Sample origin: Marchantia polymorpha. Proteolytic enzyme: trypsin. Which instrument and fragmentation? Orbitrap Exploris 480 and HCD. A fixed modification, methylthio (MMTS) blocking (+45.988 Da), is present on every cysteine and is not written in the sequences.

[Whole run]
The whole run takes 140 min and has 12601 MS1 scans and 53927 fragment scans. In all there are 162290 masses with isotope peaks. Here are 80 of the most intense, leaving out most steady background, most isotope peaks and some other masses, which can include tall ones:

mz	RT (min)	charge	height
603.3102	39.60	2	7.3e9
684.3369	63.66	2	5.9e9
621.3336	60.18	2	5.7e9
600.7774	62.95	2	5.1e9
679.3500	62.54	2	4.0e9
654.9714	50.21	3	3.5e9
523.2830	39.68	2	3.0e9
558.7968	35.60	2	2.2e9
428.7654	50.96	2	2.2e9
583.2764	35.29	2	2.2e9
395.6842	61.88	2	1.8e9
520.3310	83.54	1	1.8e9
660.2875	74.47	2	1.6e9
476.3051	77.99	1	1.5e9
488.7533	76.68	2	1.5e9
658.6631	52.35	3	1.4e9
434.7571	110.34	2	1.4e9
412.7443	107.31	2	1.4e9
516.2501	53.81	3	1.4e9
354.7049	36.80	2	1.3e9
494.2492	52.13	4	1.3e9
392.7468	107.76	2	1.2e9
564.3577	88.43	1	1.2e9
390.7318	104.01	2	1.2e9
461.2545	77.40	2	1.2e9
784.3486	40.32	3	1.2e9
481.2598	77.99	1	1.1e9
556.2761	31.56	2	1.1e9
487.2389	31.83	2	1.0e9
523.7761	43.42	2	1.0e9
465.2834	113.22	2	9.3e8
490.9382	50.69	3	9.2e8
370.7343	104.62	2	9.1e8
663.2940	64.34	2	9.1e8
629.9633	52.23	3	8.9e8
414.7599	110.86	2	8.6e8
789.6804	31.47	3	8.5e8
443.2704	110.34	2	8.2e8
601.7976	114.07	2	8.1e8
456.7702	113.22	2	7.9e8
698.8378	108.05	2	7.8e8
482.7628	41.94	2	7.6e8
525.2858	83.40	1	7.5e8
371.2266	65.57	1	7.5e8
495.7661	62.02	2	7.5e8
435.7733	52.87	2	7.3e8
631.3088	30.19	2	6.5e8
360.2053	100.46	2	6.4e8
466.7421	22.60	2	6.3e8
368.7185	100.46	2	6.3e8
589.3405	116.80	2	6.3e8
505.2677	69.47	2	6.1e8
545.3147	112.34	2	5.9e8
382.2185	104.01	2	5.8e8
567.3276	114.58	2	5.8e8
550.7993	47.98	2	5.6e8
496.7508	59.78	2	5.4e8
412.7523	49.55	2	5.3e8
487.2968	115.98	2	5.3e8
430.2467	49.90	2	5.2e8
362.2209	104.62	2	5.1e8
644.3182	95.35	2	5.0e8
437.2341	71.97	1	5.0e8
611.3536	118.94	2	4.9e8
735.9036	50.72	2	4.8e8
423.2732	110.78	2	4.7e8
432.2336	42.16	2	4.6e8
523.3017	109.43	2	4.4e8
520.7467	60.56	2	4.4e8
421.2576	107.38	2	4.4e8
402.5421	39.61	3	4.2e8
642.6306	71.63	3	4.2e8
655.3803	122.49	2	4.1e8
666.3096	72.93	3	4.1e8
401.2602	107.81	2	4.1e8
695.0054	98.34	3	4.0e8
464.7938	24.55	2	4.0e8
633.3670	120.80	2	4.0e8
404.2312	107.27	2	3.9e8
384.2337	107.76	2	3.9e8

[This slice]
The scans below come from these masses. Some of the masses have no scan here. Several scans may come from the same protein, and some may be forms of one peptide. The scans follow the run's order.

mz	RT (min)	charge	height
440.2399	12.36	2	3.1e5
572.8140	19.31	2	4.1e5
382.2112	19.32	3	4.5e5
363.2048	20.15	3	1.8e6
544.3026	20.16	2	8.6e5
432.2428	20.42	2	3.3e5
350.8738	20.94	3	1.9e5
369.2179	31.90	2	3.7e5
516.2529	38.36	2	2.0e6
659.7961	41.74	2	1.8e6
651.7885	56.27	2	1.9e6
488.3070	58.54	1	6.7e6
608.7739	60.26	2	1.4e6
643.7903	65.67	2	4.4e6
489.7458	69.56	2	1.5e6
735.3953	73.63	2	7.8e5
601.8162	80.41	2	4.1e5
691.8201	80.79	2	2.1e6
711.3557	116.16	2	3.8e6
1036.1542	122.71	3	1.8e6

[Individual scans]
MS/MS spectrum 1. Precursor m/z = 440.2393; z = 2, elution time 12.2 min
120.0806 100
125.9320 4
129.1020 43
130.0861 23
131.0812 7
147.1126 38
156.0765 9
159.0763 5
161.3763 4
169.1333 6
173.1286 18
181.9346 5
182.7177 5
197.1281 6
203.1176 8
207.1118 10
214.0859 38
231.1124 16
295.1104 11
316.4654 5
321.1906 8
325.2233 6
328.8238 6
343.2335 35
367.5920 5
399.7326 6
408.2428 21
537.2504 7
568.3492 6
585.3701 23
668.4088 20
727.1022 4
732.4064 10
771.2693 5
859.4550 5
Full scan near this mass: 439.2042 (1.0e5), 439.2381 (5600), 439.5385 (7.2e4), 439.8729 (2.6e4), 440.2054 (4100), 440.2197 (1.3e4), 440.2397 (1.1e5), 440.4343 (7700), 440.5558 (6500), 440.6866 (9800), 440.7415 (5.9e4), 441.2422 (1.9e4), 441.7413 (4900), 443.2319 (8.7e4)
Assigned peaks: y1 +K 147.1126, y3 +PV 343.2335, y5 +NK 585.3701, y6 +M(+15.99) 732.4064, b2 +FM(+15.99) 295.1104, b4 +NK 537.2504, y1-H2O 129.1020, y1-NH3 130.0861, y3-H2O 325.2233, y5-NH3 568.3492, y6-CH4SO 668.4088, b2-CH4SO 231.1124, precursor-CH4SO^2 408.2428, int. PV-CO 169.1333, int. PV 197.1281, imm(F) 120.0806
Sequence: FM(+15.99)NKPVK (95%)
From: RNA helicase (AXG93_3661s1020, A0A176VKJ8)

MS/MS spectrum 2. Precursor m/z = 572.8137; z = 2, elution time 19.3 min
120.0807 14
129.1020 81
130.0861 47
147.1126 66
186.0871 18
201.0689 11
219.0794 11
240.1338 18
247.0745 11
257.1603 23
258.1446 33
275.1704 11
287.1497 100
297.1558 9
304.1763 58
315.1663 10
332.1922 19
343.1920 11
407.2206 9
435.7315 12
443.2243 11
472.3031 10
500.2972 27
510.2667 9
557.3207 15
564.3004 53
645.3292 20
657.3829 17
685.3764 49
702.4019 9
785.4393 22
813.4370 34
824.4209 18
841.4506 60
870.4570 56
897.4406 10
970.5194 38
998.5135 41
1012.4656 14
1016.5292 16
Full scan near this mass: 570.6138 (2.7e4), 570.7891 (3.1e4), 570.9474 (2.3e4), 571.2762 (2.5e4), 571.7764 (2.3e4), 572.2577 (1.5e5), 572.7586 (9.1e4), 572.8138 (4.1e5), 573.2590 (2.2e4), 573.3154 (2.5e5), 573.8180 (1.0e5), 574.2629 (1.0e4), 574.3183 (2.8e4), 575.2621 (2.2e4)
Assigned peaks: y1 +K 147.1126, y2 +Q 275.1704, y3 +G 332.1922, y6 +GQQ 645.3292, y8 +PV 841.4506, b2 +FR 304.1763, b4 +PV 500.2972, b5 +G 557.3207, b6 +Q 685.3764, b6^2 343.1920, b7 +Q 813.4370, b7^2 407.2206, b8 +G 870.4570, b8^2 435.7315, b9 +Q 998.5135, y1-H2O 129.1020, y1-NH3 130.0861, y2-H2O 257.1603, y2-NH3 258.1446, y3-NH3 315.1663, y4-NH3 443.2243, y8-NH3 824.4209, b2-NH3 287.1497, a4 472.3031, a6 657.3829, a7 785.4393, a9 970.5194, precursor-NH3^2 564.3004, int. GQ 186.0871, int. PVGQQ 510.2667, imm(F) 120.0807
Sequence: FRPVGQQGQK (99%)
From: Eukaryotic translation initiation factor 3 subunit G (AXG93_2789s1210, A0A176W9G2)

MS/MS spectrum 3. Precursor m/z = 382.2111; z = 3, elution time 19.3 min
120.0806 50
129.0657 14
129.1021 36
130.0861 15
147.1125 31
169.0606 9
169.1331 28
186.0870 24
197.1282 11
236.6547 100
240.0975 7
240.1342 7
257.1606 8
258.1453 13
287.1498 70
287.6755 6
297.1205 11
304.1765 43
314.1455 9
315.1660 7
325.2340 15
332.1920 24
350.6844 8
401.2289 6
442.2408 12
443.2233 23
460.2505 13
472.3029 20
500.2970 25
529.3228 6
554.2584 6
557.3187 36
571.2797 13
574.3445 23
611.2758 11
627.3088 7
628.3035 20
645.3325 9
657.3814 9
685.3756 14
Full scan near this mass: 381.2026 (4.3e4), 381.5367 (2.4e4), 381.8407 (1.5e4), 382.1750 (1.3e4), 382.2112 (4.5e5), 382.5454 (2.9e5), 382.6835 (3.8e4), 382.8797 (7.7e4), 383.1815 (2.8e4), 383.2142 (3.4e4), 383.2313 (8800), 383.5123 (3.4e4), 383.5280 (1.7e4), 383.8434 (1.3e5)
The same neutral mass as scan 2, at another charge and at about the same time. Recurring here: scan 2's b2, b4, b5, b6, y1, y3 and y6.
Assigned peaks: y1 +K 147.1125, y3 +GQ 332.1920, y4 +Q 460.2505, y6 +GQ 645.3325, b2 +FR 304.1765, b3 +P 401.2289, b4 +V 500.2970, b5 +G 557.3187, b6 +Q 685.3756, y1-H2O 129.1021, y1-NH3 130.0861, y2-H2O 257.1606, y2-NH3 258.1453, y3-NH3 315.1660, y4-H2O 442.2408, y4-NH3 443.2233, y5-NH3 571.2797, y6-NH3 628.3035, b2-NH3 287.1498, a4 472.3029, a5 529.3228, a6 657.3814, int. PV-CO 169.1331, int. GQ 186.0870, int. PV 197.1282, int. GQQ 314.1455, imm(F) 120.0806
Sequence: FRPVGQQGQK (99%)
From: Eukaryotic translation initiation factor 3 subunit G (AXG93_2789s1210, A0A176W9G2)

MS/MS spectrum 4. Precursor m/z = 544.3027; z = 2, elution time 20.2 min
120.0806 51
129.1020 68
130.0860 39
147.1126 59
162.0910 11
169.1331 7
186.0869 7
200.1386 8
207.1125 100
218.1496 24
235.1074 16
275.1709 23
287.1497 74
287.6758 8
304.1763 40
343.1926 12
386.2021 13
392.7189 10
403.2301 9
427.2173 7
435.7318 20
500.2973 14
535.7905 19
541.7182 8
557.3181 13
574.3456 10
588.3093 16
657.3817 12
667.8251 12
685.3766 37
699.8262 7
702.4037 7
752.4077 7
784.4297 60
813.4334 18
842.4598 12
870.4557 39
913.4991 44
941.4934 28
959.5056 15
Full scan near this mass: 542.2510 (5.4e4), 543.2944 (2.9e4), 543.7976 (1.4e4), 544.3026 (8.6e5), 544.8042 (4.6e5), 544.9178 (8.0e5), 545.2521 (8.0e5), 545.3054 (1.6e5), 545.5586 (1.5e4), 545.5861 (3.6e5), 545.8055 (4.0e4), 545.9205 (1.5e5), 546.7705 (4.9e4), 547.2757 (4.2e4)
Assigned peaks: y1 +K 147.1126, y2 +A 218.1496, y3 +G 275.1709, y4 +Q 403.2301, y6 +GQ 588.3093, y8 +PV 784.4297, y8^2 392.7189, b2 +FR 304.1763, b4 +PV 500.2973, b5 +G 557.3181, b6 +Q 685.3766, b6^2 343.1926, b7 +Q 813.4334, b8 +G 870.4557, b8^2 435.7318, b9 +A 941.4934, y1-H2O 129.1020, y1-NH3 130.0860, y2-H2O 200.1386, y4-NH3 386.2021, b2-NH3 287.1497, b8-NH3^2 427.2173, a6 657.3817, a8 842.4598, a9 913.4991, precursor-NH3^2 535.7905, int. GQ 186.0869, imm(F) 120.0806
Sequence: FRPVGQQGAK (99%)
From: a variant or close relative of Eukaryotic translation initiation factor 3 subunit G (AXG93_2789s1210, A0A176W9G2)

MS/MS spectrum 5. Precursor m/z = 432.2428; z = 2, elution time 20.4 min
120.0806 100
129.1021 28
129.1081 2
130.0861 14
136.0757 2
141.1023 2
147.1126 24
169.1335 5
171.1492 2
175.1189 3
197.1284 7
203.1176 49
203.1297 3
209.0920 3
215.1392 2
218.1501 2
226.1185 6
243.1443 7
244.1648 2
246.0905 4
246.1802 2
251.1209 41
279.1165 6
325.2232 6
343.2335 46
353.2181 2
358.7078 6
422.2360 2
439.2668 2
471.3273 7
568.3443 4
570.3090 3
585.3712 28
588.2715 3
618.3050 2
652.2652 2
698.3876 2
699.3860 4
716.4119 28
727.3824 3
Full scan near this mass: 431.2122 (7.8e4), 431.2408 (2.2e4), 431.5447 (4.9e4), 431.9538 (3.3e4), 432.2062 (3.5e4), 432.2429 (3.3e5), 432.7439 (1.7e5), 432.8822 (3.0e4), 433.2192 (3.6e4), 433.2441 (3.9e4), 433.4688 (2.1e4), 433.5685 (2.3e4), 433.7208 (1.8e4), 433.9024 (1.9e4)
Compared with scan 1, this peptide measures about 15.99 Da lighter. Recurring here: scan 1's y1, y3 and y5. Shifted by that mass: scan 1's b2 to 279.1165, y6 to 716.4119.
Assigned peaks: y1 +K 147.1126, y2 +V 246.1802, y3 +P 343.2335, y4 +K 471.3273, y5 +N 585.3712, y6 +M 716.4119, y6^2 358.7078, b2 +FM 279.1165, b5 +NKP 618.3050, y1-H2O 129.1021, y1-NH3 130.0861, y3-H2O 325.2232, y5-NH3 568.3443, y6-NH3 699.3860, a2 251.1209, int. PV-CO 169.1335, int. PV 197.1284, int. NK 243.1443, int. MN 246.0905, int. NKPV 439.2668, imm(F) 120.0806
Sequence: FMNKPVK (99%)
From: RNA helicase (AXG93_3661s1020, A0A176VKJ8)

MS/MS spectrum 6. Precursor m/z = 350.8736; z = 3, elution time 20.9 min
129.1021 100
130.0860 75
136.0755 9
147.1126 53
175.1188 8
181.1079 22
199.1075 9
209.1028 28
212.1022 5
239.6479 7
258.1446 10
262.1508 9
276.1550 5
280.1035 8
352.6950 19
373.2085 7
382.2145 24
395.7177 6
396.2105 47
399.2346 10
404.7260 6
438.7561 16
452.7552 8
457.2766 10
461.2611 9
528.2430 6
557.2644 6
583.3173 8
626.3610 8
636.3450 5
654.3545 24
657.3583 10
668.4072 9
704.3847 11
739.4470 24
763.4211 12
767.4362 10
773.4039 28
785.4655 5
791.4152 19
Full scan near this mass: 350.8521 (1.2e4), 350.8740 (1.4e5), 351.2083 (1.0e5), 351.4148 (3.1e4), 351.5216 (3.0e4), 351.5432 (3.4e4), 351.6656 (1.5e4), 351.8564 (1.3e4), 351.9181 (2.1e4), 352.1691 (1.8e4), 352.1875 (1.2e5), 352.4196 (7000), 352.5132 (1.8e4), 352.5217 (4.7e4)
Assigned peaks: y1 +K 147.1126, y8^2 457.2766, b2 +HA 209.1028, b4^2 +LR 239.6479, b6 +PE 704.3847, b6^2 352.6950, b7 +S 791.4152, b7^2 396.2105, b8^2 +I 452.7552, y1-H2O 129.1021, y1-NH3 130.0860, b4-NH3 461.2611, b7-H2O 773.4039, a2 181.1079, a7 763.4211
Sequence: HALRPESIK (99%)
From: RNA helicase (AXG93_3661s1020, A0A176VKJ8)

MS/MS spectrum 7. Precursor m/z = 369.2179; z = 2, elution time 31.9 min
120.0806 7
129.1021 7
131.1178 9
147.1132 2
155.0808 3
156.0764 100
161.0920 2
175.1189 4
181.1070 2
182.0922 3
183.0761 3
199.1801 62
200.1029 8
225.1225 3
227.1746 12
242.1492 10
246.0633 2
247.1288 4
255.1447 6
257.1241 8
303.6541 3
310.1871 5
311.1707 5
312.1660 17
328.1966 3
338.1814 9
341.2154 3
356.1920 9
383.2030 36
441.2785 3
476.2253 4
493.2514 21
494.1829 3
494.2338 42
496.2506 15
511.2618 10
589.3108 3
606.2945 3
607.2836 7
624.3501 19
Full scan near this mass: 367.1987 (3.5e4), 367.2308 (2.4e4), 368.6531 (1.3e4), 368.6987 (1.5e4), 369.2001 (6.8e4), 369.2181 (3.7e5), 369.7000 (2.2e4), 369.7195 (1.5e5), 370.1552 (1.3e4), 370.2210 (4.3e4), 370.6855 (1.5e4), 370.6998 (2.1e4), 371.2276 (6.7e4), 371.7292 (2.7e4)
Assigned peaks: y1 +H 156.0764, y2 +V 255.1447, y3 +G 312.1660, y4 +A 383.2030, y5 +Q 511.2618, y6 +L 624.3501, b2 +IL 227.1746, y5-NH3 494.2338, a2 199.1801, int. QA 200.1029, int. LQ 242.1492, int. QAG 257.1241, int. QAGV 356.1920
Sequence: ILQAGVH (99%)
From: RNA helicase (AXG93_3661s1020, A0A176VKJ8)

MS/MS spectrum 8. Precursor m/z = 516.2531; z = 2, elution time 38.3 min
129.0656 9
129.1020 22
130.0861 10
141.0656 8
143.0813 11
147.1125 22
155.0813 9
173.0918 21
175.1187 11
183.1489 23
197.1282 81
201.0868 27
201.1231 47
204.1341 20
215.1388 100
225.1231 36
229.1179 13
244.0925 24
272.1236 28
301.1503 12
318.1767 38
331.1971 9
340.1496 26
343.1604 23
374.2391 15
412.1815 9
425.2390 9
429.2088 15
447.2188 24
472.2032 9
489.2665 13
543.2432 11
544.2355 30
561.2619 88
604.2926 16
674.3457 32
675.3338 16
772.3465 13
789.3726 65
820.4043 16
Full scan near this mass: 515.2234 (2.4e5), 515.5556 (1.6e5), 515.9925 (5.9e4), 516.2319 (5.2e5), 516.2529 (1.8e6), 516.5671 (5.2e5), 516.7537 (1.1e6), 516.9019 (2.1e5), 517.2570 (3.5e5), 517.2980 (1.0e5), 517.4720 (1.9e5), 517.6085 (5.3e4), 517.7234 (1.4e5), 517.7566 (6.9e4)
Assigned peaks: y1 +K 147.1125, y2 +G 204.1341, y3 +N 318.1767, y4 +E 447.2188, y5 +N 561.2619, y6 +I 674.3457, y7 +D 789.3726, y1-H2O 129.1020, y1-NH3 130.0861, y3-NH3 301.1503, y4-H2O 429.2088, y5-NH3 544.2355, y7-NH3 772.3465, b2-H2O 225.1231, b3-H2O 340.1496, a2 215.1388, int. LD-CO 201.1231, int. LD 229.1179, int. NE 244.0925, int. DIN 343.1604, int. DINE 472.2032
Sequence: ELDINENGK (99%)
From: EF-hand domain-containing protein (AXG93_4491s1180, A0A176WQD5)

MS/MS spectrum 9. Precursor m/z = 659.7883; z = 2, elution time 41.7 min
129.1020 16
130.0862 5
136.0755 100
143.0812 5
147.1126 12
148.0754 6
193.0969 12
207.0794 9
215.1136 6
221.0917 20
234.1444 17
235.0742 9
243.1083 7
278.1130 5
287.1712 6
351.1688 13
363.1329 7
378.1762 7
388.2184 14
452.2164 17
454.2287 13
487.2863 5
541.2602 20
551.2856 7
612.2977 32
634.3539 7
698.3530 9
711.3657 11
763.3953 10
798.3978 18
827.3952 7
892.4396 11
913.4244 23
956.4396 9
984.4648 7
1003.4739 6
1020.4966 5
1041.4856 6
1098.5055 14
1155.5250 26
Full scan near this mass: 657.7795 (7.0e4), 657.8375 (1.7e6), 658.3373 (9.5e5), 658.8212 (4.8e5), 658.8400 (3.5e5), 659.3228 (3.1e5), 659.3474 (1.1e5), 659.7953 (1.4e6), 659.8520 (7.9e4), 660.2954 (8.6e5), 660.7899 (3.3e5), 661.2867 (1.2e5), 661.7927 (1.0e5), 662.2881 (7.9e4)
Assigned peaks: y1 +K 147.1126, y3 +GM(+15.99) 351.1688, y4 +T 452.2164, y5 +V 551.2856, y6 +F 698.3530, y7 +E 827.3952, y8 +E 956.4396, b2 +M(+15.99)S 235.0742, b3 +Q 363.1329, y1-H2O 129.1020, y1-NH3 130.0862, y3-CH4SO 287.1712, y4-CH4SO 388.2184, y5-CH4SO 487.2863, y6-CH4SO 634.3539, y7-CH4SO 763.3953, y8-CH4SO 892.4396, y9-CH4SO 1020.4966, a2 207.0794
Sequence: M(+15.99)SQEEFVTGM(+15.99)K (90%)
From: EF-hand domain-containing protein (AXG93_4491s1180, A0A176WQD5)

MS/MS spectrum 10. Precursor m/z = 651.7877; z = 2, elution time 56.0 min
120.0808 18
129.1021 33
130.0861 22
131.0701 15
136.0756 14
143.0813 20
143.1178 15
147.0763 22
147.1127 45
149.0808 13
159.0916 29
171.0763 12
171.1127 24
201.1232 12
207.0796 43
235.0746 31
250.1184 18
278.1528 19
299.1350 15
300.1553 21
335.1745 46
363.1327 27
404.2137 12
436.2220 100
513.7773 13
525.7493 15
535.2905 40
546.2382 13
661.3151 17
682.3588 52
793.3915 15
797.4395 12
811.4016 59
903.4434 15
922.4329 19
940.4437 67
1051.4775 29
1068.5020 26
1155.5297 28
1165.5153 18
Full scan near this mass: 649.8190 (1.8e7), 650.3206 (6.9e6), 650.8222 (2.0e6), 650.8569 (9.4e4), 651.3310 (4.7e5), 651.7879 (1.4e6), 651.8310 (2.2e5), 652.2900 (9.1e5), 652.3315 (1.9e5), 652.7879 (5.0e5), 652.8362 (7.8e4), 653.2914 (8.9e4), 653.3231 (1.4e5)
Against scan 9, the neutral mass is about 16.00 Da lighter. The peaks in common include scan 9's b2, b3 and y1. Shifted by that mass: scan 9's y3 to 335.1745, y4 to 436.2220, y5 to 535.2905, y6 to 682.3588, y7 to 811.4016.
Assigned peaks: y1 +K 147.1127, y2 +M 278.1528, y3 +G 335.1745, y4 +T 436.2220, y5 +V 535.2905, y6 +F 682.3588, y7 +E 811.4016, y8 +E 940.4437, y9 +Q 1068.5020, y10 +S 1155.5297, b2 +M(+15.99)S 235.0746, b3 +Q 363.1327, y1-H2O 129.1021, y1-NH3 130.0861, y7-H2O 793.3915, y8-H2O 922.4329, y9-NH3 1051.4775, y9-H2O^2 525.7493, b2-CH4SO 171.0763, b3-CH4SO 299.1350, a2 207.0796, int. VT 201.1232, imm(F) 120.0808
Sequence: M(+15.99)SQEEFVTGMK (99%)
From: EF-hand domain-containing protein (AXG93_4491s1180, A0A176WQD5)

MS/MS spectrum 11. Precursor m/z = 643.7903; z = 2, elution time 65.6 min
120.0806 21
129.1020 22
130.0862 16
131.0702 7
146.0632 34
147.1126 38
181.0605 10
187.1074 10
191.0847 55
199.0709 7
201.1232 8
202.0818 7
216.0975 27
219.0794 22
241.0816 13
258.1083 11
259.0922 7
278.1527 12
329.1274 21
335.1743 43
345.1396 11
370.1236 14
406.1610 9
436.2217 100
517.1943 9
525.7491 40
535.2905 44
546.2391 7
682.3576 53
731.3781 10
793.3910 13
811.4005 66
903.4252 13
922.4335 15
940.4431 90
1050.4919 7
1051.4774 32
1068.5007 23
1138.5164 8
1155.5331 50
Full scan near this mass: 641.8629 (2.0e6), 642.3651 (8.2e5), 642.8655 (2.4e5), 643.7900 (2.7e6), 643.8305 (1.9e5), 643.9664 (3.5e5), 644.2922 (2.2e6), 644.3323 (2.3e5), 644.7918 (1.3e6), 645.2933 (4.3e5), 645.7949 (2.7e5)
Against scan 10, the neutral mass is about 15.99 Da lighter. Shared peaks include that scan's y3, y4, y5, y6, y7, y8, y9 and y10. Shifted by that mass: scan 10's b2 to 219.0794.
Assigned peaks: y1 +K 147.1126, y2 +M 278.1527, y3 +G 335.1743, y4 +T 436.2217, y5 +V 535.2905, y6 +F 682.3576, y7 +E 811.4005, y8 +E 940.4431, y9 +Q 1068.5007, y10 +S 1155.5331, b2 +MS 219.0794, y1-H2O 129.1020, y1-NH3 130.0862, y7-H2O 793.3910, y8-H2O 922.4335, y9-H2O 1050.4919, y9-NH3 1051.4774, y9-H2O^2 525.7491, y10-NH3 1138.5164, b3-H2O 329.1274, a2 191.0847, int. VT 201.1232, int. SQ 216.0975, int. EE-H2O 241.0816, int. QE 258.1083, int. EE 259.0922, int. SQE 345.1396, int. EEF 406.1610, imm(F) 120.0806
Sequence: MSQEEFVTGMK (99%)
From: EF-hand domain-containing protein (AXG93_4491s1180, A0A176WQD5)

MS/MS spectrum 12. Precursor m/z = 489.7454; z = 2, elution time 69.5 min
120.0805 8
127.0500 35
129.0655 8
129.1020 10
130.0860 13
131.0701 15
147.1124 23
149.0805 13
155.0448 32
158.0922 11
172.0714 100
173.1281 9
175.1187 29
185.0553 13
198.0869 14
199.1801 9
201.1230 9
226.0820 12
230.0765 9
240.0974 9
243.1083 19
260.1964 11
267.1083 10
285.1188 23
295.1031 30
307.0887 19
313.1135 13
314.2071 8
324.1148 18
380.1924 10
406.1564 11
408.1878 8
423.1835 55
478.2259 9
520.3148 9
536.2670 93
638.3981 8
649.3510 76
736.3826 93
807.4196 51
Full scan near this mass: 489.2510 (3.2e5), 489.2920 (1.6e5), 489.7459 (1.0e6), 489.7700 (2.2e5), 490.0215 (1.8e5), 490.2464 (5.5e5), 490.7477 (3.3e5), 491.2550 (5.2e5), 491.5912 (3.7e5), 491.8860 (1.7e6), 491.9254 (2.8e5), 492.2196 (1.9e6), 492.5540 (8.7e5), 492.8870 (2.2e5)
Assigned peaks: y1 +R 175.1187, y2 +C 324.1148, y3 +V 423.1835, y4 +I 536.2670, y5 +L 649.3510, y6 +S 736.3826, y7 +A 807.4196, b2 +GN 172.0714, b3 +A 243.1083, y1-NH3 158.0922, y2-NH3 307.0887, y3-NH3 406.1564, b2-NH3 155.0448, b3-NH3 226.0820, b4-NH3 313.1135, int. SL-CO 173.1281, int. SL 201.1230, int. SLI 314.2071
Sequence: GNASLIVCR (99%)
From: Eukaryotic translation initiation factor 3 subunit G (AXG93_2789s1210, A0A176W9G2)

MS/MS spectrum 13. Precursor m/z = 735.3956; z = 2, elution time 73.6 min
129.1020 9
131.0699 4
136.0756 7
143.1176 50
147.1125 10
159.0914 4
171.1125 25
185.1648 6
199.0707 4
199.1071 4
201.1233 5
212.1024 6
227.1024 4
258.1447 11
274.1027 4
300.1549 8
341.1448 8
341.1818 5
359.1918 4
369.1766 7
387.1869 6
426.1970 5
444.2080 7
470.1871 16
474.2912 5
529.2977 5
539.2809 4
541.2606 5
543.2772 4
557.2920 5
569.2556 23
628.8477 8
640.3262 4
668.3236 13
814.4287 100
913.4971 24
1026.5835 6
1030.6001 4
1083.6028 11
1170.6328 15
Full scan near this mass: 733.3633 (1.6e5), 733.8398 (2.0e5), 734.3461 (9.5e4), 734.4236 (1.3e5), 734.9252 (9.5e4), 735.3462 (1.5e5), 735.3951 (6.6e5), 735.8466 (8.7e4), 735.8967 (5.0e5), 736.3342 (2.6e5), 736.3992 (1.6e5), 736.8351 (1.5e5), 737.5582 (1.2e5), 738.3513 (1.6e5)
Assigned peaks: y1 +K 147.1125, y4 +EVV 474.2912, y7 +PNE 814.4287, y8 +V 913.4971, y9 +L 1026.5835, y10 +G 1083.6028, y11 +S 1170.6328, b2 +GI 171.1125, b3 +E 300.1549, b4 +S 387.1869, b5 +G 444.2080, b6 +L 557.2920, y1-H2O 129.1020, b4-H2O 369.1766, b5-H2O 426.1970, b6-H2O 539.2809, a2 143.1176, a4 359.1918, a6 529.2977, int. PN 212.1024, int. SGL 258.1447, int. ESG 274.1027, int. PNE 341.1448, int. PNEE 470.1871, int. PNEEV 569.2556, int. PNEEVV 668.3236
Sequence: GIESGLVPNEEVVK (99%)
From: EF-hand domain-containing protein (AXG93_4491s1180, A0A176WQD5)

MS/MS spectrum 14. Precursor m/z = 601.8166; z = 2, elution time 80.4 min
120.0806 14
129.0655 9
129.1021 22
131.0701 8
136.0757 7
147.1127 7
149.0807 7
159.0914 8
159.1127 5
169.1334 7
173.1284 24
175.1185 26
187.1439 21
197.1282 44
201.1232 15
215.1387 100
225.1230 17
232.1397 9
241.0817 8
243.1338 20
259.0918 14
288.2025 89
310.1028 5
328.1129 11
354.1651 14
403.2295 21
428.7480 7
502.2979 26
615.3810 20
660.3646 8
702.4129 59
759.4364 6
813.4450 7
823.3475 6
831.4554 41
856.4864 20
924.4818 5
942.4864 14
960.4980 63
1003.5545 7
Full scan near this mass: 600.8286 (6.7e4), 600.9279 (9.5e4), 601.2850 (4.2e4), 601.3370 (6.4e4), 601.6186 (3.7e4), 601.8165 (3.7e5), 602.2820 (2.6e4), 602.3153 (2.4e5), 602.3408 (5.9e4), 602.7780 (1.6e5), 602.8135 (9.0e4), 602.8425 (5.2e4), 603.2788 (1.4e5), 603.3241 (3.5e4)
Assigned peaks: y1 +R 175.1185, y2 +L 288.2025, y3 +D 403.2295, y4 +V 502.2979, y5 +L 615.3810, y6 +S 702.4129, y7 +E 831.4554, y8 +E 960.4980, b2 +EI 243.1338, y7-H2O 813.4450, y8-H2O 942.4864, b2-H2O 225.1230, b3-H2O 354.1651, a2 215.1387, int. SL-CO 173.1284, int. SL 201.1232, int. EE-H2O 241.0817, int. EE 259.0918
Sequence: EIEESLVDLR (99%)
From: Tetratricopeptide SHNi-TPR domain-containing protein (AXG93_1520s1310, A0A176VHB6)

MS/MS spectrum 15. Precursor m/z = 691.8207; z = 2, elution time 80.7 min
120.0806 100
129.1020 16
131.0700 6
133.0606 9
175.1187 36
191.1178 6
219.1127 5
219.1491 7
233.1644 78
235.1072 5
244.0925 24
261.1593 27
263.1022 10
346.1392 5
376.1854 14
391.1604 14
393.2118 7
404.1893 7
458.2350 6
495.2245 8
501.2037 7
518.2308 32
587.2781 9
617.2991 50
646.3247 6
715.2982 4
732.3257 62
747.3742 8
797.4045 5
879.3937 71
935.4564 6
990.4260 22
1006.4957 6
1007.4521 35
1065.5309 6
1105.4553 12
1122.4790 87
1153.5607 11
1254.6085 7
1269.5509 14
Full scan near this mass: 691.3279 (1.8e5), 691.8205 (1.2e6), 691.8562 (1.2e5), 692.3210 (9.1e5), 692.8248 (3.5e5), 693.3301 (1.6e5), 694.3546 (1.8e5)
Assigned peaks: y1 +R 175.1187, y3 +ND 404.1893, y4 +N 518.2308, y5 +V 617.2991, y6 +D 732.3257, y7 +F 879.3937, y8 +Q 1007.4521, y9 +D 1122.4790, y10 +F 1269.5509, b2 +LF 261.1593, b3 +D 376.1854, y4-NH3 501.2037, y6-NH3 715.2982, y8-NH3 990.4260, y8-H2O^2 495.2245, y9-NH3 1105.4553, a2 233.1644, int. FD-CO 235.1072, int. DQ 244.0925, int. FD 263.1022, int. FDQ 391.1604, imm(F) 120.0806
Sequence: LFDQFDVNNDR (99%)
From: EF-hand domain-containing protein (AXG93_4491s1180, A0A176WQD5)

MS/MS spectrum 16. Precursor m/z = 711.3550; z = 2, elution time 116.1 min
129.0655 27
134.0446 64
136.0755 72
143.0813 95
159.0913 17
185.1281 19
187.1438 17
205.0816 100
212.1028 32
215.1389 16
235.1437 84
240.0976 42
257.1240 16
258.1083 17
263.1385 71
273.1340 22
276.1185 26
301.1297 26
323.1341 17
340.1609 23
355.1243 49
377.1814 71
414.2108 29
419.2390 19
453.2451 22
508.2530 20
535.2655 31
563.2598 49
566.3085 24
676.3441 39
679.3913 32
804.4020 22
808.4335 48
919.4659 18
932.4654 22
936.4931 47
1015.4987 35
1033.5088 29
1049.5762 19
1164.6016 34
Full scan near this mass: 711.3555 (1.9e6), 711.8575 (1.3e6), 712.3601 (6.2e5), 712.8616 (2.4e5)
Assigned peaks: y2 +PF 263.1385, y3 +R 419.2390, y4 +F 566.3085, y5 +L 679.3913, y6 +E 808.4335, y7 +Q 936.4931, y8 +L 1049.5762, y9 +D 1164.6016, b2 +EQ 258.1083, y7-NH3 919.4659, b2-H2O 240.0976, b3-H2O 355.1243
Sequence: EQDLQELFRPF (99%)
From: Eukaryotic translation initiation factor 3 subunit G (AXG93_2789s1210, A0A176W9G2)

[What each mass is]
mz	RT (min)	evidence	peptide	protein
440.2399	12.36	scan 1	FM(+15.99)NKPVK	RNA helicase (A0A176VKJ8)
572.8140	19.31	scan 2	FRPVGQQGQK	Eukaryotic translation initiation factor 3 subunit G (A0A176W9G2)
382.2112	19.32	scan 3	FRPVGQQGQK	Eukaryotic translation initiation factor 3 subunit G (A0A176W9G2)
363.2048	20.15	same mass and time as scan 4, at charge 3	FRPVGQQGAK	a variant or close relative of Eukaryotic translation initiation factor 3 subunit G (A0A176W9G2)
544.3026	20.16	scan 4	FRPVGQQGAK	a variant or close relative of Eukaryotic translation initiation factor 3 subunit G (A0A176W9G2)
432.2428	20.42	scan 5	FMNKPVK	RNA helicase (A0A176VKJ8)
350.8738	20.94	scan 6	HALRPESIK	RNA helicase (A0A176VKJ8)
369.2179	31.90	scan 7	ILQAGVH	RNA helicase (A0A176VKJ8)
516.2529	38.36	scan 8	ELDINENGK	EF-hand domain-containing protein (A0A176WQD5)
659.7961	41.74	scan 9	M(+15.99)SQEEFVTGM(+15.99)K	EF-hand domain-containing protein (A0A176WQD5)
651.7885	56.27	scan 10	M(+15.99)SQEEFVTGMK	EF-hand domain-containing protein (A0A176WQD5)
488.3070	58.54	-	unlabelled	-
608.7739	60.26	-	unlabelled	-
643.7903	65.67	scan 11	MSQEEFVTGMK	EF-hand domain-containing protein (A0A176WQD5)
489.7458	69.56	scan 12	GNASLIVCR	Eukaryotic translation initiation factor 3 subunit G (A0A176W9G2)
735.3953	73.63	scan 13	GIESGLVPNEEVVK	EF-hand domain-containing protein (A0A176WQD5)
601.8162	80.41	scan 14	EIEESLVDLR	Tetratricopeptide SHNi-TPR domain-containing protein (A0A176VHB6)
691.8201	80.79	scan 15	LFDQFDVNNDR	EF-hand domain-containing protein (A0A176WQD5)
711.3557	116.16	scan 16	EQDLQELFRPF	Eukaryotic translation initiation factor 3 subunit G (A0A176W9G2)
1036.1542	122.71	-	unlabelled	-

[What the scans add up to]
- Scans 1, 5, 6 and 7: 3 peptides of RNA helicase (AXG93_3661s1020, A0A176VKJ8). These scans cover residues 202-208, 224-232 and 282-288 of its 461 residues.
- Scans 2, 3, 4, 12 and 16: 4 peptides of Eukaryotic translation initiation factor 3 subunit G (AXG93_2789s1210, A0A176W9G2) or of its close relatives.
- Scans 8, 9, 10, 11, 13 and 15: 4 peptides of EF-hand domain-containing protein (AXG93_4491s1180, A0A176WQD5). These scans cover residues 334-344, 359-372 and 377-396 of its 625 residues.